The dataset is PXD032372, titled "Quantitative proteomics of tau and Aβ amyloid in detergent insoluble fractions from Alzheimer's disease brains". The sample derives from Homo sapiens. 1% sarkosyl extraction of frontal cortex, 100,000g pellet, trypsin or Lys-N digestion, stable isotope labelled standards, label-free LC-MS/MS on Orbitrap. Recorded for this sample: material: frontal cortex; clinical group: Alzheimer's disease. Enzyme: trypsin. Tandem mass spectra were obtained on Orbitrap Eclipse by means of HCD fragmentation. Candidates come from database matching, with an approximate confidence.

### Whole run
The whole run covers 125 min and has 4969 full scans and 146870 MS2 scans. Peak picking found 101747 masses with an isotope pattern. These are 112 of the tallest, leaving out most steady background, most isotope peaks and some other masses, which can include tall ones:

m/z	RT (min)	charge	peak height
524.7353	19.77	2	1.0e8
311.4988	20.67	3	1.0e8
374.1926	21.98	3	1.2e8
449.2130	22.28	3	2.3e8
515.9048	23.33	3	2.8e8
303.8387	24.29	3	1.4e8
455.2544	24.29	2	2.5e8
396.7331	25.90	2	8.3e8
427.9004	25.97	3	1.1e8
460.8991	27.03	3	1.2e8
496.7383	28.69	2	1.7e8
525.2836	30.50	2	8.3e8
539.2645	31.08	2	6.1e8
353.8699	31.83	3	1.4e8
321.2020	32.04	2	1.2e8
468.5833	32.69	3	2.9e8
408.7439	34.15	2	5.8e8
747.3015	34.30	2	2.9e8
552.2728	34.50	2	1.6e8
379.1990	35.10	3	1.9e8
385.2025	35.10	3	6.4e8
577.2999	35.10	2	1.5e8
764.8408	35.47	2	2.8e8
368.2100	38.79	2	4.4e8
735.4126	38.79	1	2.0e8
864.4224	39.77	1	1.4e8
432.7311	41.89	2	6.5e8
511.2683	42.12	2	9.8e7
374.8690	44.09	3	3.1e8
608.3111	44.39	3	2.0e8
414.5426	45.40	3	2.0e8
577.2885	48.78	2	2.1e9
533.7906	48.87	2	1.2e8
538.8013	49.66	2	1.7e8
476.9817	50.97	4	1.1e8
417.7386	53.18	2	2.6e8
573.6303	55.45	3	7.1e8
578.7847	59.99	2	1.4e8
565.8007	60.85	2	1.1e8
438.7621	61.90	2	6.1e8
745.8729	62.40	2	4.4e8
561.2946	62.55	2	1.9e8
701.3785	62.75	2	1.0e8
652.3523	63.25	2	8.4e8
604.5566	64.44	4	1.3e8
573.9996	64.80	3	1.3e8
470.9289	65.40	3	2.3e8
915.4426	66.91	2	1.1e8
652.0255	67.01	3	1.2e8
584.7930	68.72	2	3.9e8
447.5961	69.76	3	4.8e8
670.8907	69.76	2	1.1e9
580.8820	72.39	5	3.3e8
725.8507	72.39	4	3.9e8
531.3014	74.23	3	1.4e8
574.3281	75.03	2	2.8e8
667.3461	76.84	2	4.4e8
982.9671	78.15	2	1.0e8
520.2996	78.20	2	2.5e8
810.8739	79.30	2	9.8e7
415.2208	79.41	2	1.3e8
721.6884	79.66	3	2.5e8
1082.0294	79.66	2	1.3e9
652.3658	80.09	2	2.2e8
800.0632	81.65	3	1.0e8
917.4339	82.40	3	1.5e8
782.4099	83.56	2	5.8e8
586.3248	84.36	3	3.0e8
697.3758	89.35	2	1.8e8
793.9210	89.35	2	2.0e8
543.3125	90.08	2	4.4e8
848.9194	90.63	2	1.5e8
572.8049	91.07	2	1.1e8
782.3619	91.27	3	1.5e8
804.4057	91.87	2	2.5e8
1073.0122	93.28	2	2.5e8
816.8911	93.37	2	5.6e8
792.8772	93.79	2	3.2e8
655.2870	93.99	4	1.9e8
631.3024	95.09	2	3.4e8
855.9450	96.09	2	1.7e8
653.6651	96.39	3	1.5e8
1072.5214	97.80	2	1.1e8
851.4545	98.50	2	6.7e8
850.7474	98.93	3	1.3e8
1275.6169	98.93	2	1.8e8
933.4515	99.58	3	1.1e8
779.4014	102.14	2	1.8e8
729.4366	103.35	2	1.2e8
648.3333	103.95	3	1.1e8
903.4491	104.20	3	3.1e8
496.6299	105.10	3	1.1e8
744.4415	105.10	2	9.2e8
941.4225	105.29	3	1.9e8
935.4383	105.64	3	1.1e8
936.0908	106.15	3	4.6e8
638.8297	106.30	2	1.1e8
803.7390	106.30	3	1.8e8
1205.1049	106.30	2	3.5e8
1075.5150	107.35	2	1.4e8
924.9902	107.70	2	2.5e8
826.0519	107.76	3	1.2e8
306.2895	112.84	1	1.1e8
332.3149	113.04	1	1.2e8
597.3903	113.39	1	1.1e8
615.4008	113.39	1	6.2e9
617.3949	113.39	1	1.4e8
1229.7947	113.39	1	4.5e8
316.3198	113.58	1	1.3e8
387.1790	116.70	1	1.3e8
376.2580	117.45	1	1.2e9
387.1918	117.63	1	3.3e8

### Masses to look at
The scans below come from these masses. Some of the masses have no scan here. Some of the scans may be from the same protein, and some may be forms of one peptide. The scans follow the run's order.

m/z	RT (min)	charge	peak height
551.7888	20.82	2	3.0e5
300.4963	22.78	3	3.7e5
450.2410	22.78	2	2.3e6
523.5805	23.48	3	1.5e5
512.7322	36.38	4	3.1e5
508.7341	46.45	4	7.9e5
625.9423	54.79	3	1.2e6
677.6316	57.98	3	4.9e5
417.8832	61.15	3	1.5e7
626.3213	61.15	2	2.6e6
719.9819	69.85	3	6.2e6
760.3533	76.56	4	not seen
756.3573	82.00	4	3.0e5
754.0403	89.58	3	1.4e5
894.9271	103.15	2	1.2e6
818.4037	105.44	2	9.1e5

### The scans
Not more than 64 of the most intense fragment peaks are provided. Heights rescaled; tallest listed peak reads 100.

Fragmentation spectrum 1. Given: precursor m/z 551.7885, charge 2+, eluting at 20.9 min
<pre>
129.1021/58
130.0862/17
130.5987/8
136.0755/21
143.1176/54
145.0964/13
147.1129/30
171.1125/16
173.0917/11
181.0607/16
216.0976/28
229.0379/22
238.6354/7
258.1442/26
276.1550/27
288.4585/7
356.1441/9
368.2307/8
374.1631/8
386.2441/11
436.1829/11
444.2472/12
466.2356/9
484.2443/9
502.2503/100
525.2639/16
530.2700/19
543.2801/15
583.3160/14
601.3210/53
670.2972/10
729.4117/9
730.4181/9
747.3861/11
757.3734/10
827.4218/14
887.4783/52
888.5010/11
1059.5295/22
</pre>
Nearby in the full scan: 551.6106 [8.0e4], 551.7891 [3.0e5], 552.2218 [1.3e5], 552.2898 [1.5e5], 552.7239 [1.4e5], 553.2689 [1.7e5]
Sequence: SQGTKVPEEK (confidence 99%)
Protein: Protein kinase C beta type (PRKCB, P05771)
Fragment annotation:
129.1021 → y1-H2O
130.0862 → y1-NH3
147.1129 → y1
216.0976 → b2
258.1442 → y2-H2O
276.1550 → y2
356.1441 → internal PEE
374.1631 → b4
444.2472 → y8^2+
484.2443 → b5-H2O
502.2503 → y4
543.2801 → precursor-NH3^2+
583.3160 → b6-H2O
601.3210 → b6
729.4117 → y6
827.4218 → b8
887.4783 → y8

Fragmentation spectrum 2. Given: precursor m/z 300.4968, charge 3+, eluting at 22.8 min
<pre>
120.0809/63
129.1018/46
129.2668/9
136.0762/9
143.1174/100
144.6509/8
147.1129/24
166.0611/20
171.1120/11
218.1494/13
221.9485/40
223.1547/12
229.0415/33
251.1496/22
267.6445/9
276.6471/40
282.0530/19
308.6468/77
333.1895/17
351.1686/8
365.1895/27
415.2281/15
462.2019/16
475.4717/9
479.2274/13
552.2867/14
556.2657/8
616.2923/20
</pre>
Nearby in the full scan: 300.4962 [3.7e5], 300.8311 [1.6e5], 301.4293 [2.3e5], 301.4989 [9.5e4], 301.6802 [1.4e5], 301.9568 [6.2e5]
Sequence: GLIHQGM[+15.9949]K (confidence 99%)
Protein: Protein kinase C beta type (PRKCB, P05771) (or a close relative)
Fragment annotation:
129.1018 → y1-H2O
143.1174 → a2
147.1129 → y1
171.1120 → b2
223.1547 → internal IH-CO
251.1496 → internal IH
276.6471 → y5-CH4SO^2+
308.6468 → y5^2+
333.1895 → y6-CH4SO^2+
351.1686 → y3
365.1895 → y6^2+
415.2281 → y4-CH4SO
462.2019 → y4-NH3
479.2274 → y4
552.2867 → y5-CH4SO
616.2923 → y5

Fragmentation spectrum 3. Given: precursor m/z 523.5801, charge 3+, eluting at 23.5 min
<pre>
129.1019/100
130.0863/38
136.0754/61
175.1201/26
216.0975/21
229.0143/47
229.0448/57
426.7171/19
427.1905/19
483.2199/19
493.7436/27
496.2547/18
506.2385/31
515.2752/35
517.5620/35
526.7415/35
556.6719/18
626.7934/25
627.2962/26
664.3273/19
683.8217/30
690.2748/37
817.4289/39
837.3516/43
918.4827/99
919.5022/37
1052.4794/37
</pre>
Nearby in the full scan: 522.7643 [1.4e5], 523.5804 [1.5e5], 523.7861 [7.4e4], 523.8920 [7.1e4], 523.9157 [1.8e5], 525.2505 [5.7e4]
Sequence: TTNTVSKFDNN[+0.9840]GNR (confidence 60%) / TTNTVSKFDNNGN[+0.9840]R (confidence 25%) / TTNTVSKFDN[+0.9840]NGNR (confidence 10%)
Protein: Protein kinase C beta type (PRKCB, P05771)
Fragment annotation for the first candidate:
175.1201 → y1
483.2199 → y8^2+
526.7415 → y9^2+
626.7934 → y11^2+
627.2962 → y11^2+ isotope
683.8217 → y12^2+
690.2748 → y6
837.3516 → y7
1052.4794 → y9

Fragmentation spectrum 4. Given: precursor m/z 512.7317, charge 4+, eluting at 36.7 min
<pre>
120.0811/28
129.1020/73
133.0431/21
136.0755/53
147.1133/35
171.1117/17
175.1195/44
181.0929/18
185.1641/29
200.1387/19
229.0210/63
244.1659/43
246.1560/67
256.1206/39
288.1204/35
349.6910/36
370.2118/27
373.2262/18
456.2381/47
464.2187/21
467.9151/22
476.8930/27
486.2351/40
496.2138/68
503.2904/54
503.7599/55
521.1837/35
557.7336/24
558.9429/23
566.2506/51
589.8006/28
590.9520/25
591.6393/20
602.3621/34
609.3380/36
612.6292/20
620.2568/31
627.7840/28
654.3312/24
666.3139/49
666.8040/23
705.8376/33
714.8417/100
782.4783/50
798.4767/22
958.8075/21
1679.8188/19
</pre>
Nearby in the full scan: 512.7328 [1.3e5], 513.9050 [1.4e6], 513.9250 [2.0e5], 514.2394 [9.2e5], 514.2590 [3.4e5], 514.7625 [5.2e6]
Sequence: C[+57.0215]VM[+15.9949]NVPSLC[+57.0215]GTDHTERR (confidence 90%)
Protein: Protein kinase C beta type (PRKCB, P05771)
Fragment annotation:
133.0431 → a1
175.1195 → y1
349.6910 → y5^2+
476.8930 → y12^3+
486.2351 → y8^2+
521.1837 → b4
557.7336 → y9-NH3^2+
566.2506 → y9^2+
620.2568 → b5
666.3139 → y11^2+
705.8376 → y12-H2O^2+
714.8417 → y12^2+

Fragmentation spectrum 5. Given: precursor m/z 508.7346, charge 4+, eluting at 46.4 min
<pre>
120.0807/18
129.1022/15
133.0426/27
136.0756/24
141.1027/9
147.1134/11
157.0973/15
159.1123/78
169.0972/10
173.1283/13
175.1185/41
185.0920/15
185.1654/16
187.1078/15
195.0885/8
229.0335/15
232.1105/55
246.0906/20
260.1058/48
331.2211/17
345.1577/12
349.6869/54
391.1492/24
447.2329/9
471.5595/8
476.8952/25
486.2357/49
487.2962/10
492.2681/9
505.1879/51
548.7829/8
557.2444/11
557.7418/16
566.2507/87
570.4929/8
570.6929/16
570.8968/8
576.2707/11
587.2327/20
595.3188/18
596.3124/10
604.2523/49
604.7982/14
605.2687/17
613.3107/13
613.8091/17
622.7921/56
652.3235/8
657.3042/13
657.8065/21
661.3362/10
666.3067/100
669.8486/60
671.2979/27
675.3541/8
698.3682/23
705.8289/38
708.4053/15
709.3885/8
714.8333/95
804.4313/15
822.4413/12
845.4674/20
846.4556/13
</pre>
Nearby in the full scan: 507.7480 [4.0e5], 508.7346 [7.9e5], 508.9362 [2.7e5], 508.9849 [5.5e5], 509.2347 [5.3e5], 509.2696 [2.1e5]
Against scan 4, the neutral mass is about 15.99 Da lighter. Recurring here: scan 4's y1, y5^2+, y8^2+, y9^2+, y11^2+, y12^2+ and y12^3+. Shifted by that mass: scan 4's b4 to 505.1879.
Sequence: C[+57.0215]VMNVPSLC[+57.0215]GTDHTERR (confidence 99%)
Protein: Protein kinase C beta type (PRKCB, P05771)
Fragment annotation:
133.0426 → a1
157.0973 → internal PS-CO
175.1185 → y1
185.0920 → internal PS
232.1105 → a2
246.0906 → internal MN
260.1058 → b2
331.2211 → y2
345.1577 → internal VMN
349.6869 → y5^2+
391.1492 → b3
476.8952 → y12^3+
486.2357 → y8^2+
505.1879 → b4
557.2444 → y9-H2O^2+
557.7418 → y9-NH3^2+
566.2507 → y9^2+
587.2327 → b5-NH3
604.2523 → b5
622.7921 → y10^2+
657.3042 → y11-H2O^2+
657.8065 → y11-H2O^2+ isotope
666.3067 → y11^2+
698.3682 → y5
705.8289 → y12-H2O^2+
714.8333 → y12^2+

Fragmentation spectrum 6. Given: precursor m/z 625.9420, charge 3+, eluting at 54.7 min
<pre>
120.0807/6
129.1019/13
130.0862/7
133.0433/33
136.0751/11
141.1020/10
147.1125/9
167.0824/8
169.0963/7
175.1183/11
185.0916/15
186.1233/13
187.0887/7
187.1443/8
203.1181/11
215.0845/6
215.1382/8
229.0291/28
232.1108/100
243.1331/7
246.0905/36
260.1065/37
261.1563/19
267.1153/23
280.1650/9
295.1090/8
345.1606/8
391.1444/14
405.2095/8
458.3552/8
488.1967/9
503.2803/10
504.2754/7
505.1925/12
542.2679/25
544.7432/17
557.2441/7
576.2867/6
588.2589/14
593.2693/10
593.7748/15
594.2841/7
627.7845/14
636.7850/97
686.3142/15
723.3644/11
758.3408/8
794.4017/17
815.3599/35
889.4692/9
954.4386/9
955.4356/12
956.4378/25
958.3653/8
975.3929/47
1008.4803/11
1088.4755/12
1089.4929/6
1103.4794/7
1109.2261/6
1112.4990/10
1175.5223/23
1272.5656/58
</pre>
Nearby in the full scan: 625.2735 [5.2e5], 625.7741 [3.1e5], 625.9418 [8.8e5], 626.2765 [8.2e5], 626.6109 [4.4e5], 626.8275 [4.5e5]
Compared with scan 5, this peptide measures about 156.11 Da lighter. Shared peaks include scan 5's b2, b3, b4 and y1. Moved by the same mass, divided by the ion's charge: scan 5's y5 to 542.2679 (y4 here), y9^2+ to 488.1967 (y8^2+ here), y10^2+ to 544.7432 (y9^2+ here), y11^2+ to 588.2589 (y10^2+ here), y12^2+ to 636.7850 (y11^2+ here).
Sequence: C[+57.0215]VMNVPSLC[+57.0215]GTDHTER (confidence 99%)
Protein: Protein kinase C beta type (PRKCB, P05771)
Fragment annotation:
133.0433 → a1
167.0824 → internal PS-H2O
175.1183 → y1
185.0916 → internal PS
232.1108 → a2
246.0905 → internal MN
260.1065 → b2
345.1606 → internal VMN
391.1444 → b3
405.2095 → y3
488.1967 → y8^2+
505.1925 → b4
542.2679 → y4
544.7432 → y9^2+
588.2589 → y10^2+
627.7845 → y11-H2O^2+
636.7850 → y11^2+
686.3142 → y12^2+
758.3408 → y6
815.3599 → y7
958.3653 → y8-NH3
975.3929 → y8
1088.4755 → y9
1175.5223 → y10
1272.5656 → y11

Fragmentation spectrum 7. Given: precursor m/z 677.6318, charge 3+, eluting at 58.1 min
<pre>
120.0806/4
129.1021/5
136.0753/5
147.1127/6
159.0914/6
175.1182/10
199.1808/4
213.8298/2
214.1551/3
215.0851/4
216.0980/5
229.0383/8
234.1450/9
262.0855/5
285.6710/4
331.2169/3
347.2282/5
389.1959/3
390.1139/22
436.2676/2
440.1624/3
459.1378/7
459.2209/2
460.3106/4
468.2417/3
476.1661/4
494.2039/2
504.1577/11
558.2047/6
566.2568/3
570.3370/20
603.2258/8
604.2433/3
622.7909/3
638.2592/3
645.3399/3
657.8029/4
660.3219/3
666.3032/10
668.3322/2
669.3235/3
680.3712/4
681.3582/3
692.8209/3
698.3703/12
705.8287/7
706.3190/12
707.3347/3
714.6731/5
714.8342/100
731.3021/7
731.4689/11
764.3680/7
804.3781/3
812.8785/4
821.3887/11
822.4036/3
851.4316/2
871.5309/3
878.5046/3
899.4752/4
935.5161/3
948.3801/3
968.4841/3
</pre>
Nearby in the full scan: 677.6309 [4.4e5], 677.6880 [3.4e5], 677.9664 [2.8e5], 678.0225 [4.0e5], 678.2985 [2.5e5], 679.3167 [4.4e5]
Compared with scan 4, the neutral mass is about 17.02 Da lighter. Shared peaks include that scan's y1, y9^2+, y11^2+ and y12^2+. Shifted by that mass: scan 4's b4 to 504.1577, b5 to 603.2258.
Sequence: C[+39.9949]VM[+15.9949]NVPSLC[+57.0215]GTDHTERR (confidence 75%)
Protein: Protein kinase C beta type (PRKCB, P05771), if the peptide is right
Fragment annotation:
175.1182 → y1
215.0851 → a2
262.0855 → internal M[+15.9949]N
331.2169 → y2
390.1139 → b3
504.1577 → b4
566.2568 → y9^2+
603.2258 → b5
622.7909 → y10^2+
666.3032 → y11^2+
698.3703 → y5
705.8287 → y12-H2O^2+
706.3190 → y12-NH3^2+
714.8342 → y12^2+
764.3680 → y13^2+
812.8785 → y14-NH3^2+
821.3887 → y14^2+

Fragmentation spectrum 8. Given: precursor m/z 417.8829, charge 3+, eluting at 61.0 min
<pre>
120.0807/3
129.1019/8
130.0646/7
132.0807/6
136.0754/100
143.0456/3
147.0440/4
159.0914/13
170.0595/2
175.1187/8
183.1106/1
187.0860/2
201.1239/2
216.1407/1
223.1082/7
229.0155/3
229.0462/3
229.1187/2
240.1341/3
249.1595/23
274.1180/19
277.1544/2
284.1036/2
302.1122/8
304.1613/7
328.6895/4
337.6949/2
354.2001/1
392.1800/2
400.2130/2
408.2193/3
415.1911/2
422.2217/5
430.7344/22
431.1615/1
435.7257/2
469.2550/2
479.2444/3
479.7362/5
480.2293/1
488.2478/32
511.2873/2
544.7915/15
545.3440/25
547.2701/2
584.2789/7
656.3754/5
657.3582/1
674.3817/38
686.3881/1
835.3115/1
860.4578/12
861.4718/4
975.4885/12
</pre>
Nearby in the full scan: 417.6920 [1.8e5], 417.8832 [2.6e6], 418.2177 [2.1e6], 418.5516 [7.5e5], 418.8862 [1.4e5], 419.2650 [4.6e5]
Sequence: YIDWEKLER (confidence 99%)
Protein: Protein kinase C beta type (PRKCB, P05771)
Fragment annotation:
136.0754 → Y immonium
159.0914 → W immonium
175.1187 → y1
201.1239 → internal ID-CO
229.1187 → internal ID
249.1595 → a2
274.1180 → internal DW-CO
277.1544 → b2
302.1122 → internal DW
304.1613 → y2
328.6895 → y5-H2O^2+
337.6949 → y5^2+
392.1800 → b3
422.2217 → y6-NH3^2+
430.7344 → y6^2+
479.2444 → y7-H2O^2+
479.7362 → y7-NH3^2+
488.2478 → y7^2+
544.7915 → y8^2+
545.3440 → y4
656.3754 → y5-H2O
657.3582 → y5-NH3
674.3817 → y5
860.4578 → y6
975.4885 → y7

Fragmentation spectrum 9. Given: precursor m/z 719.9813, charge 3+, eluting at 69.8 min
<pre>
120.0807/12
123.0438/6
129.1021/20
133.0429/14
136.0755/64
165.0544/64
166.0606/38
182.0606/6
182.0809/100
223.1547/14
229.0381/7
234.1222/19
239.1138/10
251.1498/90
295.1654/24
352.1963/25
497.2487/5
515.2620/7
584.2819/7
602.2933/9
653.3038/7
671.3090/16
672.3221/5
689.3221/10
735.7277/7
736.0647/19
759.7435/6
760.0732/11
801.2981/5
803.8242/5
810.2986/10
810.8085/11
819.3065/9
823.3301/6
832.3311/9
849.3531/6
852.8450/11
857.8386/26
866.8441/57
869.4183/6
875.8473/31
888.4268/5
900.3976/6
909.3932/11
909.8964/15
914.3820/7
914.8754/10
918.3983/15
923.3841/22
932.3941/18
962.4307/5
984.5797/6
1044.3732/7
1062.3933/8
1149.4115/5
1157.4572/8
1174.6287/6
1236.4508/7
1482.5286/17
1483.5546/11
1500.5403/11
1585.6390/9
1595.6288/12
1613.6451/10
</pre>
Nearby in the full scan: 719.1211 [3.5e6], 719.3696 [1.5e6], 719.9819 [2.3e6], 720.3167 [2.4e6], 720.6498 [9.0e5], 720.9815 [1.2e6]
Sequence: IHTYSSPTFC[+57.0215]DHC[+57.0215]GSLLY (confidence 99%)
Protein: Protein kinase C beta type (PRKCB, P05771)
Fragment annotation:
120.0807 → F immonium
133.0429 → C(cam) immonium
136.0755 → Y immonium
182.0809 → y1
223.1547 → a2
239.1138 → internal HT
251.1498 → b2
295.1654 → y2
352.1963 → b3
497.2487 → b4-H2O
515.2620 → b4
584.2819 → b5-H2O
602.2933 → b5
671.3090 → b6-H2O
689.3221 → b6
803.8242 → b13^2+
823.3301 → b14-H2O^2+
832.3311 → b14^2+
866.8441 → b15-H2O^2+
869.4183 → b8-H2O
875.8473 → b15^2+
923.3841 → b16-H2O^2+
932.3941 → b16^2+

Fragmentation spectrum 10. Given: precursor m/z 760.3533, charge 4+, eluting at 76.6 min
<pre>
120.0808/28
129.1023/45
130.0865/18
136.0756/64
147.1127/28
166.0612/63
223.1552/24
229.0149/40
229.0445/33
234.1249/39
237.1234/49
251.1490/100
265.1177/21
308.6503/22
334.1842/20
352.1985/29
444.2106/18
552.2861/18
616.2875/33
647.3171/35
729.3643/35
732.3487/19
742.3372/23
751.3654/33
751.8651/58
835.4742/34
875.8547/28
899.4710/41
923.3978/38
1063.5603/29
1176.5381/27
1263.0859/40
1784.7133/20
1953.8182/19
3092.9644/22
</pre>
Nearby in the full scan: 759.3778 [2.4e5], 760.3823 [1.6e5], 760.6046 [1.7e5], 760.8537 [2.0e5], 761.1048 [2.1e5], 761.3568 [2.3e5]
Against scan 2, the neutral mass is about 2138.92 Da heavier. Shared peaks include that scan's y1, y5 and y5^2+.
Sequence: IHTYSSPTFC[+57.0215]DHC[+57.0215]GSLLYGLIHQGM[+15.9949]K (confidence 90%)
Protein: Protein kinase C beta type (PRKCB, P05771)
Fragment annotation:
120.0808 → F immonium
129.1023 → y1-H2O
130.0865 → y1-NH3
136.0756 → Y immonium
147.1127 → y1
223.1552 → a2
237.1234 → internal TY-CO
251.1490 → b2
265.1177 → internal TY
308.6503 → y5^2+
334.1842 → b3-H2O
352.1985 → b3
444.2106 → b8^2+
552.2861 → y5-CH4SO
616.2875 → y5
729.3643 → y6
835.4742 → y8-CH4SO
875.8547 → b15^2+
899.4710 → y8
923.3978 → b16-H2O^2+

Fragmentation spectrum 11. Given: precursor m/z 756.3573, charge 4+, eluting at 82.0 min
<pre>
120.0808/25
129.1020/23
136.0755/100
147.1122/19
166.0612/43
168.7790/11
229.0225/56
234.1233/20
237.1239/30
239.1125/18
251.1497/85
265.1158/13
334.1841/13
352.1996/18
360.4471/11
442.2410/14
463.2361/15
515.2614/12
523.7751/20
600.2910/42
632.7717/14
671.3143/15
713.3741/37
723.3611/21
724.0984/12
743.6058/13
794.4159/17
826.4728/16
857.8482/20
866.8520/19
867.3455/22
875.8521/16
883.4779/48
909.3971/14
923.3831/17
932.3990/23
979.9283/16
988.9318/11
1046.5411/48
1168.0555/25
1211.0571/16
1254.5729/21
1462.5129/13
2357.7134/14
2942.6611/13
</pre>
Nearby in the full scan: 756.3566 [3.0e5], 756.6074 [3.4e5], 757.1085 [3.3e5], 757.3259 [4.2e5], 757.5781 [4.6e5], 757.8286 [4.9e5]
Against scan 10, this peptide measures about 15.98 Da lighter. Recurring here: that scan's b2, b3, b15^2+ and y1. Shifted by that mass: that scan's y5 to 600.2910, y6 to 713.3741, y8 to 883.4779.
Sequence: IHTYSSPTFC[+57.0215]DHC[+57.0215]GSLLYGLIHQGMK (confidence 99%)
Protein: Protein kinase C beta type (PRKCB, P05771)
Fragment annotation:
120.0808 → F immonium
129.1020 → y1-H2O
136.0755 → Y immonium
147.1122 → y1
237.1239 → internal TY-CO
239.1125 → internal HT
251.1497 → b2
265.1158 → internal TY
334.1841 → b3-H2O
352.1996 → b3
442.2410 → y8^2+
463.2361 → y4
515.2614 → b4
523.7751 → y9^2+
600.2910 → y5
671.3143 → b6-H2O
713.3741 → y6
866.8520 → b15-H2O^2+
875.8521 → b15^2+
883.4779 → y8
923.3831 → b16-H2O^2+
932.3990 → b16^2+
979.9283 → b17-H2O^2+
988.9318 → b17^2+
1046.5411 → y9
1211.0571 → y21^2+
1254.5729 → y22^2+

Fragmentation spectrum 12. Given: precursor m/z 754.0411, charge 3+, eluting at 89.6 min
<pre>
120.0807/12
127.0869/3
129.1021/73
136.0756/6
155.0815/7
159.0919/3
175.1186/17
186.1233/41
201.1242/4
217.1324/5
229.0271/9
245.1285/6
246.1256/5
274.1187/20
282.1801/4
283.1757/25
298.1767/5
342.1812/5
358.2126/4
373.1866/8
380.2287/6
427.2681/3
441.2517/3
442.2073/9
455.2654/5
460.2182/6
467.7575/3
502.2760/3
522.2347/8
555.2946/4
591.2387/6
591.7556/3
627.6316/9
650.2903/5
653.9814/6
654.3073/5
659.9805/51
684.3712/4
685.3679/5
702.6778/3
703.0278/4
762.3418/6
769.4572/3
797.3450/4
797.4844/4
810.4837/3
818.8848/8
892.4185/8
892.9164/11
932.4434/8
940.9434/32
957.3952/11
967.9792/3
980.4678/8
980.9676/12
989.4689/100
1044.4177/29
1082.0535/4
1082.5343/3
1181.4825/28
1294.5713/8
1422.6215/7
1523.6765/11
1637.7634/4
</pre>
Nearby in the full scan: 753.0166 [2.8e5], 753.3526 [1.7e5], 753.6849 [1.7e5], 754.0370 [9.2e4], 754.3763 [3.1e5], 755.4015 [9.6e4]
Sequence: PGKPPFLTQLHSC[+57.0215]FQTMDR (confidence 90%)
Protein: Protein kinase C beta type (PRKCB, P05771)
Fragment annotation:
120.0807 → F immonium
127.0869 → a2
155.0815 → b2
175.1186 → y1
186.1233 → internal GK
217.1324 → internal PF-CO
245.1285 → internal PF
283.1757 → b3
342.1812 → internal PPF
358.2126 → internal PFL
380.2287 → b4
455.2654 → internal PPFL
522.2347 → y4
591.2387 → y9^2+
650.2903 → y5
659.9805 → y16^3+
684.3712 → internal PPFLTQ
702.6778 → y17^3+
762.3418 → y12^2+
818.8848 → y13^2+
892.4185 → y14^2+
892.9164 → y14^2+ isotope
932.4434 → y15-NH3^2+
940.9434 → y15^2+
957.3952 → y7
980.4678 → y16-H2O^2+
980.9676 → y16-NH3^2+
989.4689 → y16^2+
1044.4177 → y8
1181.4825 → y9
1294.5713 → y10
1422.6215 → y11
1523.6765 → y12

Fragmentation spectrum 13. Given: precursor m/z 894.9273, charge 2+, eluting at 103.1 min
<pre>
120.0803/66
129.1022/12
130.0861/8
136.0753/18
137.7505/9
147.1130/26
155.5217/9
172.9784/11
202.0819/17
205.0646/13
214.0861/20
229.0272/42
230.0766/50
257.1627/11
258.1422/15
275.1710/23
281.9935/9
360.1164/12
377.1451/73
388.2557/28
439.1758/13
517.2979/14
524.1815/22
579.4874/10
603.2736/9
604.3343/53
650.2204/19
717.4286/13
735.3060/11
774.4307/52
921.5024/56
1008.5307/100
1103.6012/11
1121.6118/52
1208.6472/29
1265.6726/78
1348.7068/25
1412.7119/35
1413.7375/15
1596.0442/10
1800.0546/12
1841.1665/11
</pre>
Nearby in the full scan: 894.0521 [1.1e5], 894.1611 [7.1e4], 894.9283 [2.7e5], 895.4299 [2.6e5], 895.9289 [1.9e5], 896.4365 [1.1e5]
Sequence: NDFM[+15.9949]GSLSFGISELQK (confidence 99%)
Protein: Protein kinase C beta type (PRKCB, P05771)
Fragment annotation:
120.0803 → F immonium
129.1022 → y1-H2O
130.0861 → y1-NH3
147.1130 → y1
202.0819 → a2
205.0646 → internal M[+15.9949]G
230.0766 → b2
257.1627 → y2-H2O
258.1422 → y2-NH3
275.1710 → y2
360.1164 → b3-NH3
377.1451 → b3
388.2557 → y3
517.2979 → y4
524.1815 → b4
604.3343 → y5
650.2204 → b6-H2O
774.4307 → y7
921.5024 → y8
1008.5307 → y9
1103.6012 → y10-H2O
1121.6118 → y10
1208.6472 → y11
1265.6726 → y12
1348.7068 → y13-CH4SO
1412.7119 → y13

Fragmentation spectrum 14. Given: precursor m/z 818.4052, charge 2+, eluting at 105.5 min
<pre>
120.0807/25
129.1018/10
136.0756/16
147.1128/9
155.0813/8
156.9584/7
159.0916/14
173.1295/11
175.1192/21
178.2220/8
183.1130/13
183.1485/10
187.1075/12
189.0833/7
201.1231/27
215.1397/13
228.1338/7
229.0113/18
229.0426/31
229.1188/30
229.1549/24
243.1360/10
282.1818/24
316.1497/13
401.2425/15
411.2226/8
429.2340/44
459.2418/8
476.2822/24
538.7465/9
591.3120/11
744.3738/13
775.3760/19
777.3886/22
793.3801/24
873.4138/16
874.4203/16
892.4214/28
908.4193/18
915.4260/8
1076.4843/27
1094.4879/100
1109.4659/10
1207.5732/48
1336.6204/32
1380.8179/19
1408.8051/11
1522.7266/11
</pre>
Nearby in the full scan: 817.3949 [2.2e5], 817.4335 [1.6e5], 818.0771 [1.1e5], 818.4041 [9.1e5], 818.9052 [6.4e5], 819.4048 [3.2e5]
Sequence: LSVEIW[+15.9949]DWDLTSR (confidence 50%) / LSVEIWDW[+15.9949]DLTSR (confidence 25%)
Protein: Protein kinase C beta type (PRKCB, P05771), if the peptide is right
Fragment annotation for the first candidate:
159.0916 → W immonium
173.1295 → a2
175.1192 → y1
183.1130 → b2-H2O
187.1075 → internal SV
201.1231 → b2
215.1397 → internal LT
229.1188 → internal VE
243.1360 → internal EI
282.1818 → b3-H2O
316.1497 → internal SVE
401.2425 → a4
411.2226 → b4-H2O
429.2340 → b4
476.2822 → y4
538.7465 → y8-H2O^2+
591.3120 → y5
777.3886 → y6
892.4214 → y7
1076.4843 → y8-H2O
1094.4879 → y8
1207.5732 → y9
1336.6204 → y10
1522.7266 → y12

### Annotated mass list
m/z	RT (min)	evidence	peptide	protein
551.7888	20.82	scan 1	SQGTKVPEEK	PRKCB
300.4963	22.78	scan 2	GLIHQGM[+15.9949]K	PRKCB (or a close relative)
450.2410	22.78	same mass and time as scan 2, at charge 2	GLIHQGM[+15.9949]K	PRKCB (or a close relative)
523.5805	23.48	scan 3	TTNTVSKFDNN[+0.9840]GNR (site uncertain)	PRKCB
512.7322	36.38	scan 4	C[+57.0215]VM[+15.9949]NVPSLC[+57.0215]GTDHTERR	PRKCB
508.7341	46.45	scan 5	C[+57.0215]VMNVPSLC[+57.0215]GTDHTERR	PRKCB
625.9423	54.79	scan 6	C[+57.0215]VMNVPSLC[+57.0215]GTDHTER	PRKCB
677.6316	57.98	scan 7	C[+39.9949]VM[+15.9949]NVPSLC[+57.0215]GTDHTERR (uncertain)	PRKCB, if the peptide is right
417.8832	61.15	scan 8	YIDWEKLER	PRKCB
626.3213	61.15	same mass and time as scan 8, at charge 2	YIDWEKLER	PRKCB
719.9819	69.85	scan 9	IHTYSSPTFC[+57.0215]DHC[+57.0215]GSLLY	PRKCB
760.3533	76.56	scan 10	IHTYSSPTFC[+57.0215]DHC[+57.0215]GSLLYGLIHQGM[+15.9949]K	PRKCB
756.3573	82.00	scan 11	IHTYSSPTFC[+57.0215]DHC[+57.0215]GSLLYGLIHQGMK	PRKCB
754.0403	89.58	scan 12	PGKPPFLTQLHSC[+57.0215]FQTMDR	PRKCB
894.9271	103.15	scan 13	NDFM[+15.9949]GSLSFGISELQK	PRKCB
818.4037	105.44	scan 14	LSVEIW[+15.9949]DWDLTSR (uncertain)	PRKCB, if the peptide is right

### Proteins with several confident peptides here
- Scans 1, 2, 3, 4, 5, 6, 8, 9, 10, 11, 12 and 13: 10 peptides of Protein kinase C beta type (PRKCB, P05771). These scans cover residues 106-131, 143-159, 253-268, 311-334, 397-415 and 602-610 of its 671 residues. 1 of the peptides could also come from a close relative. Scans 7 and 14 may belong here too.